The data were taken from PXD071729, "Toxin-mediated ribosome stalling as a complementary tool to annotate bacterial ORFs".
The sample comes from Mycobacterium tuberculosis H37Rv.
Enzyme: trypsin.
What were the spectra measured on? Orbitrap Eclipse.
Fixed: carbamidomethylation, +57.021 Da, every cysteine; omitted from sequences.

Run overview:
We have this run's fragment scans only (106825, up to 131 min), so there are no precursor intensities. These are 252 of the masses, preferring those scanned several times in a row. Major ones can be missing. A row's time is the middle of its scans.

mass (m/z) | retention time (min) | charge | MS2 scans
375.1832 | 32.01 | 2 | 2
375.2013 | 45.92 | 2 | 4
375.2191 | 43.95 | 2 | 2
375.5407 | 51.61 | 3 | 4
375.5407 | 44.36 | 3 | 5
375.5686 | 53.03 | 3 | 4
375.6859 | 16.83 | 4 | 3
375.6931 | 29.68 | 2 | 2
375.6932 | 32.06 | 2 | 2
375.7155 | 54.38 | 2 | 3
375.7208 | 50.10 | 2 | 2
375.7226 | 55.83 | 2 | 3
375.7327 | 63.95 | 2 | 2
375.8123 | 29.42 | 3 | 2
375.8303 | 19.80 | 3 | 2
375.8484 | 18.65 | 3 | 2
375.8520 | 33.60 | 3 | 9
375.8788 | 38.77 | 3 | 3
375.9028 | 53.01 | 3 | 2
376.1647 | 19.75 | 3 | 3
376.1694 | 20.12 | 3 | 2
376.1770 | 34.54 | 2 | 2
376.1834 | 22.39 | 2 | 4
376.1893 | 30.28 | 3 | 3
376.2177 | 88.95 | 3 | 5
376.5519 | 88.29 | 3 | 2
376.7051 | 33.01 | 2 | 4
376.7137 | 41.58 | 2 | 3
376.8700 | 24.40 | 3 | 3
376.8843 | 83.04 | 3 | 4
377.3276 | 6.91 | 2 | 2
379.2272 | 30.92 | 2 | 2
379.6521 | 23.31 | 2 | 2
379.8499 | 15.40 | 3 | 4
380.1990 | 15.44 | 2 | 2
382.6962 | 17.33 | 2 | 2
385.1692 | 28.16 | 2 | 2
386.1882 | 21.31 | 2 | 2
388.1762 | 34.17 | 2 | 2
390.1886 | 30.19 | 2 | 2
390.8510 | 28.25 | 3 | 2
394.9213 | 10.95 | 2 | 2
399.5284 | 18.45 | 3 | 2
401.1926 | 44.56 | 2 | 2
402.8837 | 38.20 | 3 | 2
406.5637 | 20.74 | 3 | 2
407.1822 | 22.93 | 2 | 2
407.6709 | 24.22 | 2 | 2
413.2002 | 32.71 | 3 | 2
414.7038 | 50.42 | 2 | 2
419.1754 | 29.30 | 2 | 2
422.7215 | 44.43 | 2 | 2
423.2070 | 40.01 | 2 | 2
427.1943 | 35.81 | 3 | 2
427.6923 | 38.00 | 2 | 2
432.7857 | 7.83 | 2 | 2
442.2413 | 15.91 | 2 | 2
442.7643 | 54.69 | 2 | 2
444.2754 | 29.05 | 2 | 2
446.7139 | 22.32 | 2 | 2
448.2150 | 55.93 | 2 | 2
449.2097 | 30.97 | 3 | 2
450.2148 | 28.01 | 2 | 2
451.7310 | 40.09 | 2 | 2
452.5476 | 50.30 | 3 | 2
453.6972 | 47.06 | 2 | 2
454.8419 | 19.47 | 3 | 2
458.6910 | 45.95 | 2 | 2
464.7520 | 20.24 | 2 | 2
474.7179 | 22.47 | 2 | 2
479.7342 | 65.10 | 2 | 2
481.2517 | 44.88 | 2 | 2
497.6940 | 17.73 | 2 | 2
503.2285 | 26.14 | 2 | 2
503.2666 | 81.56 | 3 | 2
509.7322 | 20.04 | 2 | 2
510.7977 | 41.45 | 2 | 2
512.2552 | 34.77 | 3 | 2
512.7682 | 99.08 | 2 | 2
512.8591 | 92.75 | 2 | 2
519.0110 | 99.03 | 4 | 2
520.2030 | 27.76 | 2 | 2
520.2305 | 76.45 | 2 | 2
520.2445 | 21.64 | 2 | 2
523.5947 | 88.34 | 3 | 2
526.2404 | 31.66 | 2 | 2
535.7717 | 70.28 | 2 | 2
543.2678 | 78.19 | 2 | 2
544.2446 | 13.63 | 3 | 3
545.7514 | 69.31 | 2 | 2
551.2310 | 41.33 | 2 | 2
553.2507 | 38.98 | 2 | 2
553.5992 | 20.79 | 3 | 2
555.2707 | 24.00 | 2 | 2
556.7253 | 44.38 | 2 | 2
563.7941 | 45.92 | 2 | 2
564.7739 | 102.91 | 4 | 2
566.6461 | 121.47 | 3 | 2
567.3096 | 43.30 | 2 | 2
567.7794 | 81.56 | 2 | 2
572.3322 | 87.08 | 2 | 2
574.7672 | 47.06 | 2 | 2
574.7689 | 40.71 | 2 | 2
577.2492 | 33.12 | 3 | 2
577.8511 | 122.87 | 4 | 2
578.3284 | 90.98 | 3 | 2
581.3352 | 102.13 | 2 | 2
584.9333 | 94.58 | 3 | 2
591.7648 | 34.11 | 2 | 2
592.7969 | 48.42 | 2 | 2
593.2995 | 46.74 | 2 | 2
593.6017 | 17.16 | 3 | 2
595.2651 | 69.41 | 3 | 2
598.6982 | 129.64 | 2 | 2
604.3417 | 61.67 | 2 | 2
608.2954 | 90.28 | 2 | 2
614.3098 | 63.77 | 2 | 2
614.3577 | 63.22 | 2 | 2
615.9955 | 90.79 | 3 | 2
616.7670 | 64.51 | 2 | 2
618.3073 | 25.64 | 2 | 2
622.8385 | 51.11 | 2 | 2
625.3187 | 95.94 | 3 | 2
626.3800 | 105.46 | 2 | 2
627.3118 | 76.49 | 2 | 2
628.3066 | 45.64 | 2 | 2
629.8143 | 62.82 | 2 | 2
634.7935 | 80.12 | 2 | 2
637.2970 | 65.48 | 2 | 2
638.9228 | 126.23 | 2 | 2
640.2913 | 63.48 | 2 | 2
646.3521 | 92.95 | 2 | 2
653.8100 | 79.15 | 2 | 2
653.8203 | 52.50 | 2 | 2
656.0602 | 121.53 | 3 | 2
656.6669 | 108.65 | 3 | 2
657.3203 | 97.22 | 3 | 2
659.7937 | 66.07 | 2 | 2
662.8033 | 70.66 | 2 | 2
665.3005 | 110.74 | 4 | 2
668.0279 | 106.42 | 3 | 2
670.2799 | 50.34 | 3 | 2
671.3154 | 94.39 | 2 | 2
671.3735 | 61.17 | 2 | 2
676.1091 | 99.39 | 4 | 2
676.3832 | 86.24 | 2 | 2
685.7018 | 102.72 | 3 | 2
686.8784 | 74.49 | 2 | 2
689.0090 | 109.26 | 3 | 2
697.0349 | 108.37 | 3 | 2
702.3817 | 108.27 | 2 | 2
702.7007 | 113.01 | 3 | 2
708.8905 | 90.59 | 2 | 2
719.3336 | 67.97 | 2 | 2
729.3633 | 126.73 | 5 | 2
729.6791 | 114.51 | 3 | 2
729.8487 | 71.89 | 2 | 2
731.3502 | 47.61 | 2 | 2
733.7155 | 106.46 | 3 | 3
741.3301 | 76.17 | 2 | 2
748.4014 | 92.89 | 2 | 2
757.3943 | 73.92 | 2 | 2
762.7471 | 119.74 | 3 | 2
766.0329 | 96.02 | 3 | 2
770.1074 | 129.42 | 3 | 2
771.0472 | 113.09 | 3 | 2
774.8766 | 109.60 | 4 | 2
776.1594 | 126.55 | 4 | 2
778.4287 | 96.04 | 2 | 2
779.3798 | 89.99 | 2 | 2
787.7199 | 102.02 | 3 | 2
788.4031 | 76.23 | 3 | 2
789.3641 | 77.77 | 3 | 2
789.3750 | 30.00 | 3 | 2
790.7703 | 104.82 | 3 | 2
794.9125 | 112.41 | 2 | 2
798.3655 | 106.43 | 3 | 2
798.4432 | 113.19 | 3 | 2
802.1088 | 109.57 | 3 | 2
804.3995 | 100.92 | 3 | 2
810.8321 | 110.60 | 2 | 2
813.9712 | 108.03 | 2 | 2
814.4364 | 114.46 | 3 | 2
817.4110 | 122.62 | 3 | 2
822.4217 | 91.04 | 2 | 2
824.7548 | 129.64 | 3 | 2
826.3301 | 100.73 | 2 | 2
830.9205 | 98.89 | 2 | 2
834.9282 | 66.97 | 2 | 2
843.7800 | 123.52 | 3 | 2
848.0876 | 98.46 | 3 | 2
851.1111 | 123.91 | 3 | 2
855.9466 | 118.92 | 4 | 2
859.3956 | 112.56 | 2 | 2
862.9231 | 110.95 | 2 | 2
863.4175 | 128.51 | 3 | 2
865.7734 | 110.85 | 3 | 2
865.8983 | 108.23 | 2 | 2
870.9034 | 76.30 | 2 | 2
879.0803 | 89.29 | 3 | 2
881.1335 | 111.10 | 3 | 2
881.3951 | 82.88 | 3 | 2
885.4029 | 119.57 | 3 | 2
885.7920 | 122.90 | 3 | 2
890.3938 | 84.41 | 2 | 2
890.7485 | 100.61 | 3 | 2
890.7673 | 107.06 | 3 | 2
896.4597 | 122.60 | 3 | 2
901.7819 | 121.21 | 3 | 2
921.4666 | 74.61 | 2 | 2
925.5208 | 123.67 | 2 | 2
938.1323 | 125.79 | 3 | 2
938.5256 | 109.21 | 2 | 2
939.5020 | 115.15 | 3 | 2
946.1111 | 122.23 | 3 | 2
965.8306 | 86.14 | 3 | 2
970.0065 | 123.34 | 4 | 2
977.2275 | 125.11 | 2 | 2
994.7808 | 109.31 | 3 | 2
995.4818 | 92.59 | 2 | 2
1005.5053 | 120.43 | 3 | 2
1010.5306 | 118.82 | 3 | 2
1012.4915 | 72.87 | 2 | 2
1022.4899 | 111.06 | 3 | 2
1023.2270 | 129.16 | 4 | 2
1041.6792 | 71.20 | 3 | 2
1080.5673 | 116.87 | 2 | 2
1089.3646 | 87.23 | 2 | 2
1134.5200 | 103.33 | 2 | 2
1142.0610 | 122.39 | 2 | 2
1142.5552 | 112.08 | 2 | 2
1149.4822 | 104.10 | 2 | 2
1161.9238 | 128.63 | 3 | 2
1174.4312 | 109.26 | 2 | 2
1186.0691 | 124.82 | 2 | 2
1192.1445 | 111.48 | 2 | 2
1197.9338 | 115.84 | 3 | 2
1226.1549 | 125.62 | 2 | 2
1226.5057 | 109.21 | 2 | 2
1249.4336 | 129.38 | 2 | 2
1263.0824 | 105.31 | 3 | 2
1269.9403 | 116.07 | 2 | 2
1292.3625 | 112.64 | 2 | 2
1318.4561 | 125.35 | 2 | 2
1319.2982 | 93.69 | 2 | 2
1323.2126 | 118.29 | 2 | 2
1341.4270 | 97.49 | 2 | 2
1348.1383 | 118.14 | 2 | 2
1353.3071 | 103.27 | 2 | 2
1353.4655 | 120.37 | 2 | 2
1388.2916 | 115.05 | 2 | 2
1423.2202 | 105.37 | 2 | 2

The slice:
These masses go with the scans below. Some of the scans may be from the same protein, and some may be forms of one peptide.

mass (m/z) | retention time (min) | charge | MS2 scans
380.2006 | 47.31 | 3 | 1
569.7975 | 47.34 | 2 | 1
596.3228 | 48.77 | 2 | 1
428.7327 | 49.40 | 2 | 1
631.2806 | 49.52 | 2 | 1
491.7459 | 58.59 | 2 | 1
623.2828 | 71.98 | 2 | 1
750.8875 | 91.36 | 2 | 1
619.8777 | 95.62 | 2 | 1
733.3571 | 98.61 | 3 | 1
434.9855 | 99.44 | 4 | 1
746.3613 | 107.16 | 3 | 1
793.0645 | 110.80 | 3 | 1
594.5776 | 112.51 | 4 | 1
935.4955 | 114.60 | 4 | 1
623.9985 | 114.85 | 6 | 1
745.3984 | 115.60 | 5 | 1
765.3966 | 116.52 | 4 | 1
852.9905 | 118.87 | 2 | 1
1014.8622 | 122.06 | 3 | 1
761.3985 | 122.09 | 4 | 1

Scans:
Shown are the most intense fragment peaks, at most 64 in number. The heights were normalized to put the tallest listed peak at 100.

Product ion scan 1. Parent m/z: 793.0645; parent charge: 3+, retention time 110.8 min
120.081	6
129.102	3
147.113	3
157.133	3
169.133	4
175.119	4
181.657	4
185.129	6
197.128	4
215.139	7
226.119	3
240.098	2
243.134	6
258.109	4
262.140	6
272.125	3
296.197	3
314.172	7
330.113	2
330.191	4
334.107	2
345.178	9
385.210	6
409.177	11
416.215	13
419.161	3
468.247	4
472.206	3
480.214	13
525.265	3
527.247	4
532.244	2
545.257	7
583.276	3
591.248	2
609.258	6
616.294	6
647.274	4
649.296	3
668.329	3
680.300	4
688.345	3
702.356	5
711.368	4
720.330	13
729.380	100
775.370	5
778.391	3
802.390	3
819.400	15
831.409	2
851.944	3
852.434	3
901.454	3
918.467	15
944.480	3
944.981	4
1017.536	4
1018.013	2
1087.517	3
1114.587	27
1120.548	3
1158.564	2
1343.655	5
Labelled peaks: 120.081 [F immonium], 175.119 [y1], 416.215 [b8(2+)], 525.265 [b10(2+)], 688.345 [y6], 802.390 [y7], 831.409 [b8], 901.454 [y8], 1087.517 [y10], 1120.548 [b11], 1158.564 [y11]
Interpretation: RASSPFGQFAAVADAVNPAVMDR
Confidence in the match: fairly high, 90%
From: Uncharacterized oxidoreductase Rv1543 (Rv1543, P9WGS1)

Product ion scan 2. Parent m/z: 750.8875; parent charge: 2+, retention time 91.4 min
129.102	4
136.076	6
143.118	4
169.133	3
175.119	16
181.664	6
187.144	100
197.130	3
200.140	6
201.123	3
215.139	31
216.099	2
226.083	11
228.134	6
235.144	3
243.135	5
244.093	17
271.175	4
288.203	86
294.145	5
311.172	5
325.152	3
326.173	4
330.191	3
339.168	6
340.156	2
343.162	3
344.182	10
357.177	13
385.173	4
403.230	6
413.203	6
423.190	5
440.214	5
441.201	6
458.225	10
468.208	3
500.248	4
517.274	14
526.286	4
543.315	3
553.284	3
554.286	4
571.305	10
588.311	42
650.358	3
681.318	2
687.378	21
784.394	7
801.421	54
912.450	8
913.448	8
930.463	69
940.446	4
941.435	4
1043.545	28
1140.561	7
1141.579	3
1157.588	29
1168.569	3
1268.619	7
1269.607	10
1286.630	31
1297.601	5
Labelled peaks: 175.119 [y1], 187.144 [a2], 197.130 [b2-H2O], 200.140 [internal NL-CO], 215.139 [b2], 216.099 [internal EN-CO], 226.083 [internal EN-H2O], 228.134 [internal NL], 243.135 [internal LE], 244.093 [internal EN], 271.175 [y2-NH3], 288.203 [y2], 325.152 [internal ENV-H2O], 326.173 [b3-H2O], 339.168 [internal LEN-H2O], 343.162 [internal ENV], 344.182 [b3], 357.177 [internal LEN], 403.230 [y3], 440.214 [b4-H2O], 441.201 [b4-NH3], 458.225 [b4], 500.248 [y4-NH3], 517.274 [y4], 543.315 [a5], 554.286 [b5-NH3], 571.305 [b5], 588.311 [y5], 687.378 [y6], 784.394 [y7-NH3], 801.421 [y7], 912.450 [y8-H2O], 913.448 [y8-H2O iso1], 930.463 [y8], 1043.545 [y9], 1140.561 [y10-NH3], 1157.588 [y10], 1268.619 [y11-H2O], 1269.607 [y11-NH3], 1286.630 [y11]
Interpretation: TLENLENVANDIR
Confidence in the match: high, 99%
From: Uncharacterized oxidoreductase Rv1543 (Rv1543, P9WGS1)

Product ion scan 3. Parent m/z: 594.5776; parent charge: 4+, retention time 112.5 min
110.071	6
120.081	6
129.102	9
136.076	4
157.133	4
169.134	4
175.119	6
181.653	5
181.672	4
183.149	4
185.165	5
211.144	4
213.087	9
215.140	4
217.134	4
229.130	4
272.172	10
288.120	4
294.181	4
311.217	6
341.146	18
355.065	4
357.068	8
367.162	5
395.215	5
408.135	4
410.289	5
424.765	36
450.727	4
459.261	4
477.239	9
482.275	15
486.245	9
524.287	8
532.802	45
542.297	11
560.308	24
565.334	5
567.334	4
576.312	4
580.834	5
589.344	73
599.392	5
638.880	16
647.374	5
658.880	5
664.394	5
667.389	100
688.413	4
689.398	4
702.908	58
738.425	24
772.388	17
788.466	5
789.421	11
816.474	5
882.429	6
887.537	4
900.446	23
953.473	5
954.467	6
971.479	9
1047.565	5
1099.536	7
Labelled peaks: 110.071 [H immonium], 120.081 [F immonium], 175.119 [y1], 213.087 [internal PD], 215.140 [internal TL], 217.134 [a2], 272.172 [y2], 288.120 [internal TDA], 341.146 [internal PDQ], 424.765 [y7(2+)], 459.261 [b4], 482.275 [y8(2+)], 524.287 [y9-NH3(2+)], 532.802 [y9(2+)], 542.297 [b5-H2O], 560.308 [b5], 565.334 [y4], 580.834 [y10-NH3(2+)], 589.344 [y10(2+)], 638.880 [y11(2+)], 647.374 [y5-NH3], 658.880 [y12-NH3(2+)], 664.394 [y5], 667.389 [y12(2+)], 702.908 [y13(2+)], 738.425 [y14(2+)], 772.388 [b7], 882.429 [b8-H2O], 900.446 [b8], 953.473 [b9-H2O], 971.479 [b9], 1047.565 [y9-NH3], 1099.536 [b11]
Interpretation: FPTLTPDQAAGVITDAIVHRPR
Confidence in the match: high, 98%
From: Uncharacterized oxidoreductase Rv1543 (Rv1543, P9WGS1)

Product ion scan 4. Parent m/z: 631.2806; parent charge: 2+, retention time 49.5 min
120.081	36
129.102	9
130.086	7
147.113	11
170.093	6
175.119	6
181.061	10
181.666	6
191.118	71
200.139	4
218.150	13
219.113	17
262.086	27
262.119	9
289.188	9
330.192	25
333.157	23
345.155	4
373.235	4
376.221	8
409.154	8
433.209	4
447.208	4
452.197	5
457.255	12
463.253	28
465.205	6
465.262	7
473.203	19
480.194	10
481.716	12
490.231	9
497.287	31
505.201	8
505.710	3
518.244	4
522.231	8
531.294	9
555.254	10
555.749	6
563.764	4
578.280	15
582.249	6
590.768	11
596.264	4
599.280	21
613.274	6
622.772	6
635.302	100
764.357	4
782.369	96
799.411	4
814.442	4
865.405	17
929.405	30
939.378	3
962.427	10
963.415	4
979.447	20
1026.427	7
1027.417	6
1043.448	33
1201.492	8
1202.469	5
Labelled peaks: 120.081 [F immonium], 129.102 [y1-H2O], 130.086 [y1-NH3], 147.113 [y1], 191.118 [a2], 200.139 [y2-H2O], 218.150 [y2], 219.113 [b2], 262.086 [internal NM[+15.9949]], 262.119 [internal FN], 289.188 [y3], 333.157 [b3], 376.221 [y4], 409.154 [internal FNM[+15.9949]], 433.209 [y9-CH4SO(2+)], 452.197 [a4], 463.253 [y5], 465.205 [y9(2+)], 480.194 [b4], 490.231 [y10-CH4SO(2+)], 522.231 [y10(2+)], 578.280 [y6], 599.280 [parent-CH4SO(2+)], 622.772 [parent-NH3(2+)], 635.302 [y7], 764.357 [y8-H2O], 782.369 [y8], 865.405 [y9-CH4SO], 929.405 [y9], 979.447 [y10-CH4SO], 1026.427 [y10-NH3], 1043.448 [y10]
Interpretation: AFNM[+15.9949]FGDSSAAK
Confidence in the match: high, 99%
From: Uncharacterized oxidoreductase Rv1543 (Rv1543, P9WGS1)

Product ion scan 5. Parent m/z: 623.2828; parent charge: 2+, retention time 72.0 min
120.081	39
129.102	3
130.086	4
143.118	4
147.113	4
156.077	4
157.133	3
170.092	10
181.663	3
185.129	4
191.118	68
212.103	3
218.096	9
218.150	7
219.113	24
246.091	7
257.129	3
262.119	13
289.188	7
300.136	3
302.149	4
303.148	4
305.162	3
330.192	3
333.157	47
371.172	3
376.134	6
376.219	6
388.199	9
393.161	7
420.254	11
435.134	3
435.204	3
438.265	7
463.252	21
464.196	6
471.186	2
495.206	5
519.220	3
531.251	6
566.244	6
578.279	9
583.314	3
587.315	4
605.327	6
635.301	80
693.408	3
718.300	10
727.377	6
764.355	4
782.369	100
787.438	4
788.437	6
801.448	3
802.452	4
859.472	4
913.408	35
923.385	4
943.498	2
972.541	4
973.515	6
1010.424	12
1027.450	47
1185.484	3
Relative to scan 4, the neutral mass is about 16.00 Da lighter. The peaks in common include scan 4's y1, y2, y3, y4, y5, y6, y7 and y8. Moved by the same mass: that scan's b4 to 464.196, y9 to 913.408, y10 to 1027.450.
Labelled peaks: 120.081 [F immonium], 129.102 [y1-H2O], 130.086 [y1-NH3], 147.113 [y1], 191.118 [a2], 218.096 [internal NM-CO], 218.150 [y2], 219.113 [b2], 246.091 [internal NM], 262.119 [internal FN], 289.188 [y3], 305.162 [a3], 333.157 [b3], 376.219 [y4], 393.161 [internal FNM], 463.252 [y5], 464.196 [b4], 578.279 [y6], 635.301 [y7], 764.355 [y8-H2O], 782.369 [y8], 913.408 [y9], 1010.424 [y10-NH3], 1027.450 [y10]
Interpretation: AFNMFGDSSAAK
Confidence in the match: high, 99%
From: Uncharacterized oxidoreductase Rv1543 (Rv1543, P9WGS1)

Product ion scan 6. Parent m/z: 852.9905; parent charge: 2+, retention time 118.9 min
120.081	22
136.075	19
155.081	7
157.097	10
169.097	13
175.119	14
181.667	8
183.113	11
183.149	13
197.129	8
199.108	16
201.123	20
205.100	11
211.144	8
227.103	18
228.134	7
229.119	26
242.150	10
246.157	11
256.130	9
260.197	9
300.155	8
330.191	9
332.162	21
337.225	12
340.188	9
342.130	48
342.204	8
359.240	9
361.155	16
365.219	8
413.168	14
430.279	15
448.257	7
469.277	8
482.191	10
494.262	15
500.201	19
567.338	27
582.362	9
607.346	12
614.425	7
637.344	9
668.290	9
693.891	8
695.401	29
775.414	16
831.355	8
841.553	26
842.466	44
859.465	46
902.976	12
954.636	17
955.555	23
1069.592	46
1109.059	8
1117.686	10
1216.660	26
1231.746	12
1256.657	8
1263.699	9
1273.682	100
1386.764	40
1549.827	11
Labelled peaks: 136.075 [Y immonium], 205.100 [a2], 260.197 [y2], 361.155 [b3], 614.425 [y5], 841.553 [y8], 954.636 [y9], 1231.746 [y11]
Interpretation: TMQLNYLGAVQLILK
Confidence in the match: fairly high, 90%
From: Uncharacterized oxidoreductase Rv1543 (Rv1543, P9WGS1)
Probable second peptide in the scan: LDLPEDASPAYLGFNLFQHAIAR (3+), giving 175.119 [y1], 229.119 [b2], 246.157 [y2], 342.204 [b3], 359.240 [y3], 430.279 [y4], 567.338 [y5], 695.401 [y6], 842.466 [y7], 955.555 [y8], 1069.592 [y9], 1216.660 [y10], 1273.682 [y11], 1386.764 [y12], 1549.827 [y13]

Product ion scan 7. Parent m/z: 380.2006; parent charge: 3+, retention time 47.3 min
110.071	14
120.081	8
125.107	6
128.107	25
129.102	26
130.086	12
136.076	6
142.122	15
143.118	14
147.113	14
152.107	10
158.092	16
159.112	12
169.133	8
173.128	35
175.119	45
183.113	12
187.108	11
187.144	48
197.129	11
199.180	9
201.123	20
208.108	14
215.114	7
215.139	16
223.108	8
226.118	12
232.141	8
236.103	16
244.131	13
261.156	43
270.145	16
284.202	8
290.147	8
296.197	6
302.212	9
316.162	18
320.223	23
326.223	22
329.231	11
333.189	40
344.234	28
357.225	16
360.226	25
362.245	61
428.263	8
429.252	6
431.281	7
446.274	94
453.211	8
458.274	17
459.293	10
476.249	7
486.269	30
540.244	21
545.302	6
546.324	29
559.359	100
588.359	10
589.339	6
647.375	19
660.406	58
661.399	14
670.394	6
Labelled peaks: 136.076 [Y immonium], 158.092 [y1-NH3], 175.119 [y1], 290.147 [y2], 329.231 [a3], 357.225 [b3], 453.211 [y3], 458.274 [a4], 486.269 [b4], 540.244 [y4]
Interpretation: RSLELSYDR
Confidence in the match: fairly high, 90%
From: Uncharacterized oxidoreductase Rv1543 (Rv1543, P9WGS1)

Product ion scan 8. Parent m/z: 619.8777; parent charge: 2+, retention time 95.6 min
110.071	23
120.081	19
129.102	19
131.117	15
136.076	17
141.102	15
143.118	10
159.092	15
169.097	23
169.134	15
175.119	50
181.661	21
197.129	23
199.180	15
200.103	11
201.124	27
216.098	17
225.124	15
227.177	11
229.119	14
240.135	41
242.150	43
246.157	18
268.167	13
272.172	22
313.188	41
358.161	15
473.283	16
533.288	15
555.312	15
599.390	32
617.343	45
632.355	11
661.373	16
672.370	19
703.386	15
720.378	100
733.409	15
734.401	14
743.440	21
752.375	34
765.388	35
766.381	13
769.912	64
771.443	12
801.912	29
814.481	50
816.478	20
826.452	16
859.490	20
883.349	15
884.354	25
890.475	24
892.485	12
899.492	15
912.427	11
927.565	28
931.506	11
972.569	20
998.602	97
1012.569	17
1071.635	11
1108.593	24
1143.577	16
Labelled peaks: 175.119 [y1], 199.180 [a2], 227.177 [b2], 272.172 [y2], 672.370 [y6], 771.443 [y7], 899.492 [y8], 1012.569 [y9]
Interpretation: LLIQVSIAEPR
Confidence in the match: fairly high, 90%
From: F420H(2)-dependent reductase Rv1155 (Rv1155, O06553)
Probable second peptide in the scan: IQALAQIIVDR (2+), giving 242.150 [b2], 313.188 [b3], 743.440 [y6], 814.481 [y7], 927.565 [y8], 998.602 [y9]

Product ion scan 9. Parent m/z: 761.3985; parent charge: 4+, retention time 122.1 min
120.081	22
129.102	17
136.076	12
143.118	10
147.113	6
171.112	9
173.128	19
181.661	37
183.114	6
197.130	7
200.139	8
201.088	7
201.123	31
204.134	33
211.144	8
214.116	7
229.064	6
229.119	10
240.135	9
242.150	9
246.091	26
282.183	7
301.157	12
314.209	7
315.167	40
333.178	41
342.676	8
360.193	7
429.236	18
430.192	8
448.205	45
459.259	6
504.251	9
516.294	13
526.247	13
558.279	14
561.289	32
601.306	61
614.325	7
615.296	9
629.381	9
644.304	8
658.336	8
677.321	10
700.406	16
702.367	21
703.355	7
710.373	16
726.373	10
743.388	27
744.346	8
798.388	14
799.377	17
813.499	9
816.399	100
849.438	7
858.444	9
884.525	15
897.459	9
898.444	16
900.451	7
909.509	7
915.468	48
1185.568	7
Labelled peaks: 120.081 [F immonium], 229.064 [b2-NH3], 242.150 [internal AAV], 246.091 [b2], 282.183 [internal PLA], 301.157 [y6(2+)], 315.167 [internal SNI], 342.676 [y7-H2O(2+)], 504.251 [y5], 601.306 [y6], 644.304 [b6], 702.367 [y7], 798.388 [y8-H2O], 799.377 [y8-NH3], 816.399 [y8], 849.438 [b16-NH3(2+)], 897.459 [y9-H2O], 898.444 [y9-NH3], 915.468 [y9]
Interpretation: MNLGDLTNFVEKPLAAVSNIVNTPNSAGR
Confidence in the match: fairly high, 90%
From: Uncharacterized oxidoreductase Rv1543 (Rv1543, P9WGS1)

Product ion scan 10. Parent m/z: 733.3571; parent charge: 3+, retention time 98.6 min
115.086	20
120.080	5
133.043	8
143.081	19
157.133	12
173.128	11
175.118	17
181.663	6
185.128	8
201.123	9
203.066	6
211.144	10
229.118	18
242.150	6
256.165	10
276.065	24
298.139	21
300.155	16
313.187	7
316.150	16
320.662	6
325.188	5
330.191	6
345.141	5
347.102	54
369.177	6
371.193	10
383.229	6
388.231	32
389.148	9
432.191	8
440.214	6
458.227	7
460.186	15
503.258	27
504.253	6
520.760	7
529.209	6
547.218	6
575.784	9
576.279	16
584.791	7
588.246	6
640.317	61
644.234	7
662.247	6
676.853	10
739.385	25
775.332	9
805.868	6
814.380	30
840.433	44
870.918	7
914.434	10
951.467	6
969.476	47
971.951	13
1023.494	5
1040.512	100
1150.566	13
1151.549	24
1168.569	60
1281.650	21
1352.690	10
Labelled peaks: 115.086 [a2], 133.043 [C(cam) immonium], 143.081 [b2], 157.133 [internal AL-CO], 173.128 [internal SL-CO], 175.118 [y1], 185.128 [internal AL], 201.123 [internal SL], 203.066 [internal DS], 229.118 [internal LD], 242.150 [internal LQ], 256.165 [b3], 276.065 [internal CD], 298.139 [internal LDS-H2O], 300.155 [internal ALD], 313.187 [internal ALQ], 316.150 [internal LDS], 320.662 [y5(2+)], 347.102 [internal CDA], 371.193 [b4], 388.231 [y3], 389.148 [internal LCD], 440.214 [b5-H2O], 458.227 [b5], 460.186 [internal LCDA], 503.258 [y4], 520.760 [y9(2+)], 575.784 [y10-H2O(2+)], 576.279 [y10-NH3(2+)], 584.791 [y10(2+)], 640.317 [y5], 676.853 [y12(2+)], 739.385 [y6], 805.868 [y14-NH3(2+)], 814.380 [y14(2+)], 840.433 [y7], 870.918 [y15(2+)], 914.434 [y16(2+)], 951.467 [y8-H2O], 969.476 [y8], 971.951 [y17(2+)], 1023.494 [y9-NH3], 1040.512 [y9], 1150.566 [y10-H2O], 1151.549 [y10-NH3], 1168.569 [y10], 1281.650 [y11], 1352.690 [y12]
Interpretation: AALDSLCDALQAETVHDNVR
Confidence in the match: high, 99%
From: Uncharacterized oxidoreductase Rv1543 (Rv1543, P9WGS1)

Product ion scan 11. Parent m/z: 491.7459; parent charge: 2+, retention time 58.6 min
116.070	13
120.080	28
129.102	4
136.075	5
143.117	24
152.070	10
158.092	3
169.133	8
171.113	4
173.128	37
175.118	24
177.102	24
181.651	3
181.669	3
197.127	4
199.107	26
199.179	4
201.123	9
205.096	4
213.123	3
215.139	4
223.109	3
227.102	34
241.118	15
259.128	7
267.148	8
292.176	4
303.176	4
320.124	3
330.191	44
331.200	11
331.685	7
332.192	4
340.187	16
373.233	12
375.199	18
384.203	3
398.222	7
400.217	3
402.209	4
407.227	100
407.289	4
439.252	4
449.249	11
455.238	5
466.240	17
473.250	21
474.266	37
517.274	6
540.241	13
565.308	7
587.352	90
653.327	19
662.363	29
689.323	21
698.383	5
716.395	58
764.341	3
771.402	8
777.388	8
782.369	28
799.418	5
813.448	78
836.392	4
Labelled peaks: 120.080 [F immonium], 136.075 [Y immonium], 158.092 [y1-NH3], 175.118 [y1], 177.102 [a2], 205.096 [b2], 303.176 [y3], 320.124 [b3], 331.685 [y6(2+)], 466.240 [y4], 565.308 [y5], 662.363 [y6], 777.388 [y7]
Interpretation: GFDPVYGAR as its M+1 isotope
Confidence in the match: fairly high, 90%
From: Chaperone protein ClpB (clpB, P9WPD1)
Probable second peptide in the scan: AVPELVAER (2+), giving 171.113 [b2], 375.199 [y3], 474.266 [y4], 587.352 [y5], 716.395 [y6], 813.448 [y7]

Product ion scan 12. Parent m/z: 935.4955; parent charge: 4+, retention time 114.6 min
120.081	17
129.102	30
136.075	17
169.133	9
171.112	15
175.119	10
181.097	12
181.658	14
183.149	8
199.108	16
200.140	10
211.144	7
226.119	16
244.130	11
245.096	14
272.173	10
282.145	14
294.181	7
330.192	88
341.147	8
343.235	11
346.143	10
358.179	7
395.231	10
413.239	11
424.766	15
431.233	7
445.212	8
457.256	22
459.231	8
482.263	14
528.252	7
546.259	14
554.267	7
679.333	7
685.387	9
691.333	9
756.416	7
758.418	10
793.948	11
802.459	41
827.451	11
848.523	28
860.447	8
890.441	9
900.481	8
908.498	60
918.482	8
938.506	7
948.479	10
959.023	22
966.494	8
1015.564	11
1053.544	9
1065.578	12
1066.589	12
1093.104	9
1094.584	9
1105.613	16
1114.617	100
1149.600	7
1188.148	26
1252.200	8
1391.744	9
Relative to scan 3, this peptide measures about 1363.67 Da heavier. Recurring here: that scan's y1, y2 and y7(2+).
Labelled peaks: 120.081 [F immonium], 136.075 [Y immonium], 171.112 [a2], 175.119 [y1], 181.097 [b2-H2O], 199.108 [b2], 244.130 [internal DK], 245.096 [internal PM[+15.9949]], 272.173 [y2], 282.145 [b3-CH4SO], 341.147 [internal PDQ], 346.143 [b3], 358.179 [internal PM[+15.9949]I], 395.231 [b4-CH4SO], 413.239 [internal PTTI], 424.766 [y7(2+)], 431.233 [a4], 445.212 [internal PM[+15.9949]IS], 459.231 [b4], 482.263 [b5-CH4SO], 528.252 [b5-H2O], 546.259 [b5], 554.267 [internal YDKF], 691.333 [internal PTTIYD], 793.948 [y15-NH3(2+)], 802.459 [y15(2+)], 848.523 [y7], 908.498 [y17(2+)], 959.023 [y18(2+)], 1015.564 [y19(2+)], 1105.613 [y21-H2O(2+)], 1114.617 [y21(2+)], 1188.148 [y22(2+)], 1252.200 [y23(2+)]
Interpretation: TPM[+15.9949]ISPTTIYDKFPTLTPDQAAGVITDAIVHRPR
Confidence in the match: fairly high, 90%
From: Uncharacterized oxidoreductase Rv1543 (Rv1543, P9WGS1)

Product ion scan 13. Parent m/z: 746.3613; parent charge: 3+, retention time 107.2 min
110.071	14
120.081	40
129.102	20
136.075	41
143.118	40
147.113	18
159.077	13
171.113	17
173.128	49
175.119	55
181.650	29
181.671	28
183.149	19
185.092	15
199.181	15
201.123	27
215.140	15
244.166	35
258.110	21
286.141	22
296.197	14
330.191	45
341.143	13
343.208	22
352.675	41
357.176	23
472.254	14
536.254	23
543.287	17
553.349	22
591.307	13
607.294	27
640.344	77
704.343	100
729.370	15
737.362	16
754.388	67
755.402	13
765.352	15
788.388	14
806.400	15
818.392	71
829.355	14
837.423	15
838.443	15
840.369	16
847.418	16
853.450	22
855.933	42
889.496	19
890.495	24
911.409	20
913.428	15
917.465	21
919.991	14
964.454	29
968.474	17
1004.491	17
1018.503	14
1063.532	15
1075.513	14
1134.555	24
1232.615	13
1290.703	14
Labelled peaks: 120.081 [F immonium], 159.077 [b2], 175.119 [y1], 258.110 [internal ADA], 286.141 [internal VAD], 352.675 [y6(2+)], 357.176 [internal AVAD], 472.254 [y4-CH4SO], 536.254 [y4], 543.287 [y5-CH4SO], 607.294 [y5], 640.344 [y6-CH4SO], 704.343 [y6], 754.388 [y7-CH4SO], 818.392 [y7], 917.465 [y8], 964.454 [b10], 1063.532 [b11], 1134.555 [b12]
Interpretation: ASSPFGQFAAVADAVNPAVM[+15.9949]DR
Confidence in the match: fairly high, 90%
From: Uncharacterized oxidoreductase Rv1543 (Rv1543, P9WGS1)

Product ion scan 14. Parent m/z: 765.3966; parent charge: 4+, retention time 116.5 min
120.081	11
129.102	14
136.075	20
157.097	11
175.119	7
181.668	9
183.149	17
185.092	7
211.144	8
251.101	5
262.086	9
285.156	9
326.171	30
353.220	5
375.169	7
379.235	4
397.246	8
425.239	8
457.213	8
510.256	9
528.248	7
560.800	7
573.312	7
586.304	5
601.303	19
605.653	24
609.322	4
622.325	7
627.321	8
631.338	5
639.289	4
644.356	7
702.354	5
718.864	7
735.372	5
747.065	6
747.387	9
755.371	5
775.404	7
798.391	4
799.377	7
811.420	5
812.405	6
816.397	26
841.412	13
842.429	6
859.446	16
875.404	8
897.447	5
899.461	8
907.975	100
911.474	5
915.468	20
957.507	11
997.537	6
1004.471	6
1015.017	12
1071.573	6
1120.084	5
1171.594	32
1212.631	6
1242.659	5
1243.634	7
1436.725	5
Relative to scan 9, this peptide measures about 15.99 Da heavier. Recurring here: scan 9's y6, y7, y8 and y9. Shifted by that mass: that scan's b2 to 262.086.
Labelled peaks: 120.081 [F immonium], 175.119 [y1], 262.086 [b2], 375.169 [b3], 601.303 [y6], 702.354 [y7], 798.391 [y8-H2O], 799.377 [y8-NH3], 816.397 [y8], 875.404 [b8], 897.447 [y9-H2O], 915.468 [y9]
Interpretation: M[+15.9949]NLGDLTNFVEKPLAAVSNIVNTPNSAGR
Confidence in the match: fairly high, 90%
From: Uncharacterized oxidoreductase Rv1543 (Rv1543, P9WGS1)

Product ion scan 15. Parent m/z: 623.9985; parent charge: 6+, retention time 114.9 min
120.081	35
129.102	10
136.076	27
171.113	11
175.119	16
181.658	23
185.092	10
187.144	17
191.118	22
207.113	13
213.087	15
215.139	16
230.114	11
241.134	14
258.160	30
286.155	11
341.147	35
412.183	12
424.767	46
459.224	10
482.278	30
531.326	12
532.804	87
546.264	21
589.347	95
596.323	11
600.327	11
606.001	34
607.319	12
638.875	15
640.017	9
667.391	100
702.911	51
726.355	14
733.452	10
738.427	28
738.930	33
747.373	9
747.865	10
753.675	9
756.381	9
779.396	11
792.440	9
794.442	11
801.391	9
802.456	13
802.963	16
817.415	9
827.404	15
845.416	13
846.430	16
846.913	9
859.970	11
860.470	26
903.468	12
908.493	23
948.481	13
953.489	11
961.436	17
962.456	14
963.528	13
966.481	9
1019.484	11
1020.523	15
The same neutral mass as scan 12, in a different charge state and at about the same time. Shared peaks include scan 12's b4, b5, y1, y7(2+), y15(2+) and y17(2+).
Labelled peaks: 120.081 [F immonium], 136.076 [Y immonium], 171.113 [a2], 175.119 [y1], 185.092 [internal SP], 187.144 [internal TI-CO], 213.087 [internal PD], 215.139 [internal TI], 341.147 [internal PDQ], 412.183 [internal PDQA], 424.767 [y7(2+)], 459.224 [b4], 482.278 [y8(2+)], 532.804 [y9(2+)], 546.264 [b5], 589.347 [y10(2+)], 606.001 [y17(3+)], 638.875 [y11(2+)], 667.391 [y12(2+)], 702.911 [y13(2+)], 726.355 [b7-H2O], 738.427 [y14(2+)], 738.930 [y14(2+) iso1], 747.373 [b13-H2O(2+)], 747.865 [b13-NH3(2+)], 756.381 [b13(2+)], 792.440 [y22(3+)], 802.456 [y15(2+)], 802.963 [y15(2+) iso1], 817.415 [a8], 827.404 [b8-H2O], 845.416 [b8], 846.430 [b15-H2O(2+)], 846.913 [b15-NH3(2+)], 859.970 [y16(2+)], 903.468 [b16-NH3(2+)], 908.493 [y17(2+)], 953.489 [b17-H2O(2+)]
Interpretation: TPM[+15.9949]ISPTTIYDKFPTLTPDQAAGVITDAIVHRPR
Confidence in the match: high, 99%
From: Uncharacterized oxidoreductase Rv1543 (Rv1543, P9WGS1)

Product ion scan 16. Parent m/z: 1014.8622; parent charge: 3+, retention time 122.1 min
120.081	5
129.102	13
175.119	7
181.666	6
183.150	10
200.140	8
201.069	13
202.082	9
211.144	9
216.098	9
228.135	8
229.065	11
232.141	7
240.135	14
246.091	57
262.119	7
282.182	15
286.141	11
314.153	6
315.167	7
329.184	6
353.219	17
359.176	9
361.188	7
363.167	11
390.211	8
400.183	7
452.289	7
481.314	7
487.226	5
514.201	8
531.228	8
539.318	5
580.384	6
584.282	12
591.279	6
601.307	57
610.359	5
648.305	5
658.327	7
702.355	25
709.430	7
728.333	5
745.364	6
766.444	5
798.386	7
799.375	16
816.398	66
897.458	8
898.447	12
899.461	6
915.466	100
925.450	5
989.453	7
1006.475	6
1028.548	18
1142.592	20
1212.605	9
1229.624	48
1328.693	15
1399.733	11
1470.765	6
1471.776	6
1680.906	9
Same neutral mass as scan 9, at another charge and at about the same time. Recurring here: that scan's b2, y6, y7, y8 and y9.
Labelled peaks: 120.081 [F immonium], 175.119 [y1], 183.150 [internal PL-CO], 200.140 [internal NL-CO], 202.082 [internal SN], 211.144 [internal PL], 216.098 [internal TN], 228.135 [internal NL], 229.065 [b2-NH3], 232.141 [y2], 246.091 [b2], 262.119 [internal NF], 282.182 [internal PLA], 286.141 [internal LGD], 315.167 [internal SNI], 329.184 [internal LTN], 353.219 [internal PLAA], 359.176 [b3], 361.188 [internal NFV], 363.167 [internal TNF], 390.211 [y4], 400.183 [internal NLGD], 452.289 [internal PLAAV], 487.226 [y5-NH3], 514.201 [b5-NH3], 531.228 [b5], 539.318 [internal PLAAVS], 584.282 [y6-NH3], 601.307 [y6], 702.355 [y7], 728.333 [b7-NH3], 798.386 [y8-H2O], 799.375 [y8-NH3], 816.398 [y8], 897.458 [y9-H2O], 898.447 [y9-NH3], 915.466 [y9], 1006.475 [b9], 1028.548 [y10], 1142.592 [y11], 1212.605 [y12-NH3], 1229.624 [y12], 1328.693 [y13], 1399.733 [y14], 1470.765 [y15], 1471.776 [y15 iso1], 1680.906 [y17]
Interpretation: MNLGDLTNFVEKPLAAVSNIVNTPNSAGR
Confidence in the match: high, 99%
From: Uncharacterized oxidoreductase Rv1543 (Rv1543, P9WGS1)

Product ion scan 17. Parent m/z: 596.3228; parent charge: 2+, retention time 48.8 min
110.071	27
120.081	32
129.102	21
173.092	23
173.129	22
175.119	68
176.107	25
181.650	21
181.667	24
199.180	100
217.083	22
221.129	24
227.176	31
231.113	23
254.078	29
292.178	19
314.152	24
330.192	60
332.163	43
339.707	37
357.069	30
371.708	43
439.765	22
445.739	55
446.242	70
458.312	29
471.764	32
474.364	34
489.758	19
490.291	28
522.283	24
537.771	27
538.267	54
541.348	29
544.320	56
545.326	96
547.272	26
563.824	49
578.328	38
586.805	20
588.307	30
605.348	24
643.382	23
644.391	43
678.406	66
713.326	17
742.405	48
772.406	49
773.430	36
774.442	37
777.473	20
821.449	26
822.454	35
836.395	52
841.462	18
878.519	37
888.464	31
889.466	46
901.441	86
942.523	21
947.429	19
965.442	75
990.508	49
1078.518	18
Labelled peaks: 110.071 [H immonium], 120.081 [F immonium], 175.119 [y1], 221.129 [a2], 231.113 [b2-H2O], 332.163 [b3-H2O], 339.707 [y6-CH4SO(2+)], 371.708 [y6(2+)], 439.765 [y8-CH4SO(2+)], 458.312 [y4], 471.764 [y8(2+)], 490.291 [y9-CH4SO(2+)], 522.283 [y9(2+)], 541.348 [y5-CH4SO], 563.824 [parent-CH4SO(2+)], 586.805 [parent-H2O(2+)], 588.307 [y5-NH3], 605.348 [y5], 678.406 [y6-CH4SO], 742.405 [y6], 777.473 [y7-CH4SO], 841.462 [y7], 878.519 [y8-CH4SO], 942.523 [y8]
Interpretation: FTTVHM[+15.9949]ALVR as its M+1 isotope
Confidence in the match: high, 99%
From: Uncharacterized oxidoreductase Rv1543 (Rv1543, P9WGS1)

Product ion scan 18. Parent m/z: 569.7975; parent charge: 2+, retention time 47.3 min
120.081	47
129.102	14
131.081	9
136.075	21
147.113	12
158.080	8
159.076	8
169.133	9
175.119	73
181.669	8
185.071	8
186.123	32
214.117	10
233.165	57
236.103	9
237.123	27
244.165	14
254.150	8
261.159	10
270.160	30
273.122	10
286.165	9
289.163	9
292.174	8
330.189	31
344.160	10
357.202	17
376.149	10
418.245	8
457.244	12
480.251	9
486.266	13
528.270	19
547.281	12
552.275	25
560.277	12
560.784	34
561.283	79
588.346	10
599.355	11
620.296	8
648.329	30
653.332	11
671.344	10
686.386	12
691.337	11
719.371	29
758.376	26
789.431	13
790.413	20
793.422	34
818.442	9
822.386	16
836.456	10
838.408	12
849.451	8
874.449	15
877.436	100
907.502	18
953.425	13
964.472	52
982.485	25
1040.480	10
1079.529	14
Labelled peaks: 136.075 [Y immonium], 175.119 [y1], 273.122 [y2-NH3], 486.266 [b4], 560.784 [parent-H2O(2+)], 561.283 [parent-NH3(2+)], 599.355 [b5], 653.332 [y5], 686.386 [b6], 849.451 [b7], 877.436 [y7-H2O], 964.472 [b8], 982.485 [y8]
Interpretation: RSLELSYDR
Confidence in the match: high, 99%
From: Uncharacterized oxidoreductase Rv1543 (Rv1543, P9WGS1)

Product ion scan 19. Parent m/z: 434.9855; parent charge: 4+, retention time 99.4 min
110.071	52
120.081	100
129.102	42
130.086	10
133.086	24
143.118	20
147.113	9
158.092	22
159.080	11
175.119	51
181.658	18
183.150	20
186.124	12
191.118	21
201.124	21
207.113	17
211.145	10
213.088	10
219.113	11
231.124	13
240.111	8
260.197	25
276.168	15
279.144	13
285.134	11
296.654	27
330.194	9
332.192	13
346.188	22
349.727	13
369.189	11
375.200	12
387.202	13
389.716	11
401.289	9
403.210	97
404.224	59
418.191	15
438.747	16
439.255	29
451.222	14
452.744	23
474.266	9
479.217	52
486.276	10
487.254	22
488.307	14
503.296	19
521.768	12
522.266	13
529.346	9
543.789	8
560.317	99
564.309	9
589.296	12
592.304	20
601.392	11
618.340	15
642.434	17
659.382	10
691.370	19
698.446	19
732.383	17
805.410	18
Labelled peaks: 110.071 [H immonium], 120.081 [F immonium], 158.092 [y1-NH3], 175.119 [y1], 231.124 [b6(3+)], 240.111 [b4(2+)], 276.168 [y2], 285.134 [b2], 296.654 [b5(2+)], 330.194 [y6(2+)], 346.188 [b6(2+)], 387.202 [y3-NH3], 403.210 [b7(2+)], 404.224 [y3], 451.222 [a4], 452.744 [b8(2+)], 479.217 [b4], 486.276 [y4-NH3], 487.254 [b9-H2O(2+)], 503.296 [y4], 560.317 [y5], 564.309 [y11-H2O(2+)], 592.304 [b5], 659.382 [y6], 691.370 [b6], 805.410 [b7]
Interpretation: HFGHIVNVSSVGVQTR
Confidence in the match: high, 99%
From: Uncharacterized oxidoreductase Rv1543 (Rv1543, P9WGS1)

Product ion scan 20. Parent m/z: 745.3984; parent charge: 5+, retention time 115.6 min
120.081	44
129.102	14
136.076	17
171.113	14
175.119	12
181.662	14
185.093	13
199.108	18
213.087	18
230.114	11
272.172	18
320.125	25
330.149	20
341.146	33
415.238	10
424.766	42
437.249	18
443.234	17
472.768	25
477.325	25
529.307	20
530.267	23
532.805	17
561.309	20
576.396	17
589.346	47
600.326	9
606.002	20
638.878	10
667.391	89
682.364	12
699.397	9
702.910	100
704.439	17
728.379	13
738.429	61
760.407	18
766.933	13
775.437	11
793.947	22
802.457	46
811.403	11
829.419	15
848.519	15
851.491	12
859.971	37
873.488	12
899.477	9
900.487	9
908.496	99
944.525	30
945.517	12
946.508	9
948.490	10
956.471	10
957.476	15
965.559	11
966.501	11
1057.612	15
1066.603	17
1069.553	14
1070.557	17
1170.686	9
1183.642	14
Against scan 15, this peptide measures about 15.99 Da lighter. The peaks in common include that scan's y11(2+), y12(2+), y13(2+), y14(2+), y15(2+), y16(2+), y17(2+) and y17(3+). Moved by the same mass: scan 15's b4 to 443.234, b5 to 530.267, b8 to 829.419.
Labelled peaks: 120.081 [F immonium], 136.076 [Y immonium], 171.113 [a2], 175.119 [y1], 185.093 [internal SP], 199.108 [b2], 213.087 [internal PD], 272.172 [y2], 330.149 [b3], 341.146 [internal PDQ], 415.238 [a4], 424.766 [y7(2+)], 443.234 [b4], 530.267 [b5], 532.805 [y9(2+)], 589.346 [y10(2+)], 606.002 [y17(3+)], 638.878 [y11(2+)], 667.391 [y12(2+)], 702.910 [y13(2+)], 738.429 [y14(2+)], 793.947 [y15-NH3(2+)], 802.457 [y15(2+)], 811.403 [b8-H2O], 829.419 [b8], 848.519 [y7], 859.971 [y16(2+)], 908.496 [y17(2+)]
Interpretation: TPMISPTTIYDKFPTLTPDQAAGVITDAIVHRPR
Confidence in the match: high, 99%
From: Uncharacterized oxidoreductase Rv1543 (Rv1543, P9WGS1)

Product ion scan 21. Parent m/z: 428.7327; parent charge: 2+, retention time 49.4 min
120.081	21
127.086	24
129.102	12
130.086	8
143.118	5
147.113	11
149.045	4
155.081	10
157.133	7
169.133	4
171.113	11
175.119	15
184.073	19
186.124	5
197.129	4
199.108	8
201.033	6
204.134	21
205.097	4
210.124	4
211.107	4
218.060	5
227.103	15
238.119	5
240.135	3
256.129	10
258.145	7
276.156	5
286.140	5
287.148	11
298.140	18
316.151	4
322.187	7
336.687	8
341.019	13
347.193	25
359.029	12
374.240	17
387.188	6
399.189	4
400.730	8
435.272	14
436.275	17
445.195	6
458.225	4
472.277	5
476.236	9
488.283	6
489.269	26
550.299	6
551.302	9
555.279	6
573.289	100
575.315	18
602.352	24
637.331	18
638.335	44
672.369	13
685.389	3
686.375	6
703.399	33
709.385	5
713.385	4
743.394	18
Labelled peaks: 120.081 [F immonium], 129.102 [y1-H2O], 130.086 [y1-NH3], 147.113 [y1], 205.097 [b2], 709.385 [y7]
Interpretation: FGAYIASK
Confidence in the match: fairly high, 90%
From: Uncharacterized oxidoreductase Rv1543 (Rv1543, P9WGS1)
Probable second peptide in the scan: GPTLDGIGK (2+), giving 155.081 [b2], 204.134 [y2], 256.129 [b3], 374.240 [y4], 489.269 [y5], 602.352 [y6], 703.399 [y7]

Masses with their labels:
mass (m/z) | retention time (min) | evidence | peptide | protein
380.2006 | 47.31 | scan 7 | RSLELSYDR | Rv1543
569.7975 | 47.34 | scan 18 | RSLELSYDR | Rv1543
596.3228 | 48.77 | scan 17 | FTTVHM[+15.9949]ALVR as its M+1 isotope | Rv1543
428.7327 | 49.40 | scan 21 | FGAYIASK | Rv1543
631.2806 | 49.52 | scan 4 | AFNM[+15.9949]FGDSSAAK | Rv1543
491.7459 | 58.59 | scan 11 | GFDPVYGAR as its M+1 isotope | clpB
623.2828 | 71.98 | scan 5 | AFNMFGDSSAAK | Rv1543
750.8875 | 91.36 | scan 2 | TLENLENVANDIR | Rv1543
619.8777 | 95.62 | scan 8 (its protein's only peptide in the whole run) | LLIQVSIAEPR | Rv1155 (rests on one peptide)
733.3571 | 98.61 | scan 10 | AALDSLCDALQAETVHDNVR | Rv1543
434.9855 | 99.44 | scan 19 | HFGHIVNVSSVGVQTR | Rv1543
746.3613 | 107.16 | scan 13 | ASSPFGQFAAVADAVNPAVM[+15.9949]DR | Rv1543
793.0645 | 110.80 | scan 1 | RASSPFGQFAAVADAVNPAVMDR | Rv1543
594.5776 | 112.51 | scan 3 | FPTLTPDQAAGVITDAIVHRPR | Rv1543
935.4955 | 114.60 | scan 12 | TPM[+15.9949]ISPTTIYDKFPTLTPDQAAGVITDAIVHRPR | Rv1543
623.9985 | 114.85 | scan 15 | TPM[+15.9949]ISPTTIYDKFPTLTPDQAAGVITDAIVHRPR | Rv1543
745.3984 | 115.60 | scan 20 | TPMISPTTIYDKFPTLTPDQAAGVITDAIVHRPR | Rv1543
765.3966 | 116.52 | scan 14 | M[+15.9949]NLGDLTNFVEKPLAAVSNIVNTPNSAGR | Rv1543
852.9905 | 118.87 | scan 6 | TMQLNYLGAVQLILK | Rv1543
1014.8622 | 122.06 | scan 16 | MNLGDLTNFVEKPLAAVSNIVNTPNSAGR | Rv1543
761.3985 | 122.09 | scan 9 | MNLGDLTNFVEKPLAAVSNIVNTPNSAGR | Rv1543

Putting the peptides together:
- Scans 1, 2, 3, 4, 5, 6, 7, 9, 10, 12, 13, 14, 15, 16, 17, 18, 19, 20 and 21: 13 peptides of Uncharacterized oxidoreductase Rv1543 (Rv1543, P9WGS1). These scans cover residues 1-29, 86-98, 147-155, 162-176, 185-200, 204-298 and 303-314 of its 341 residues.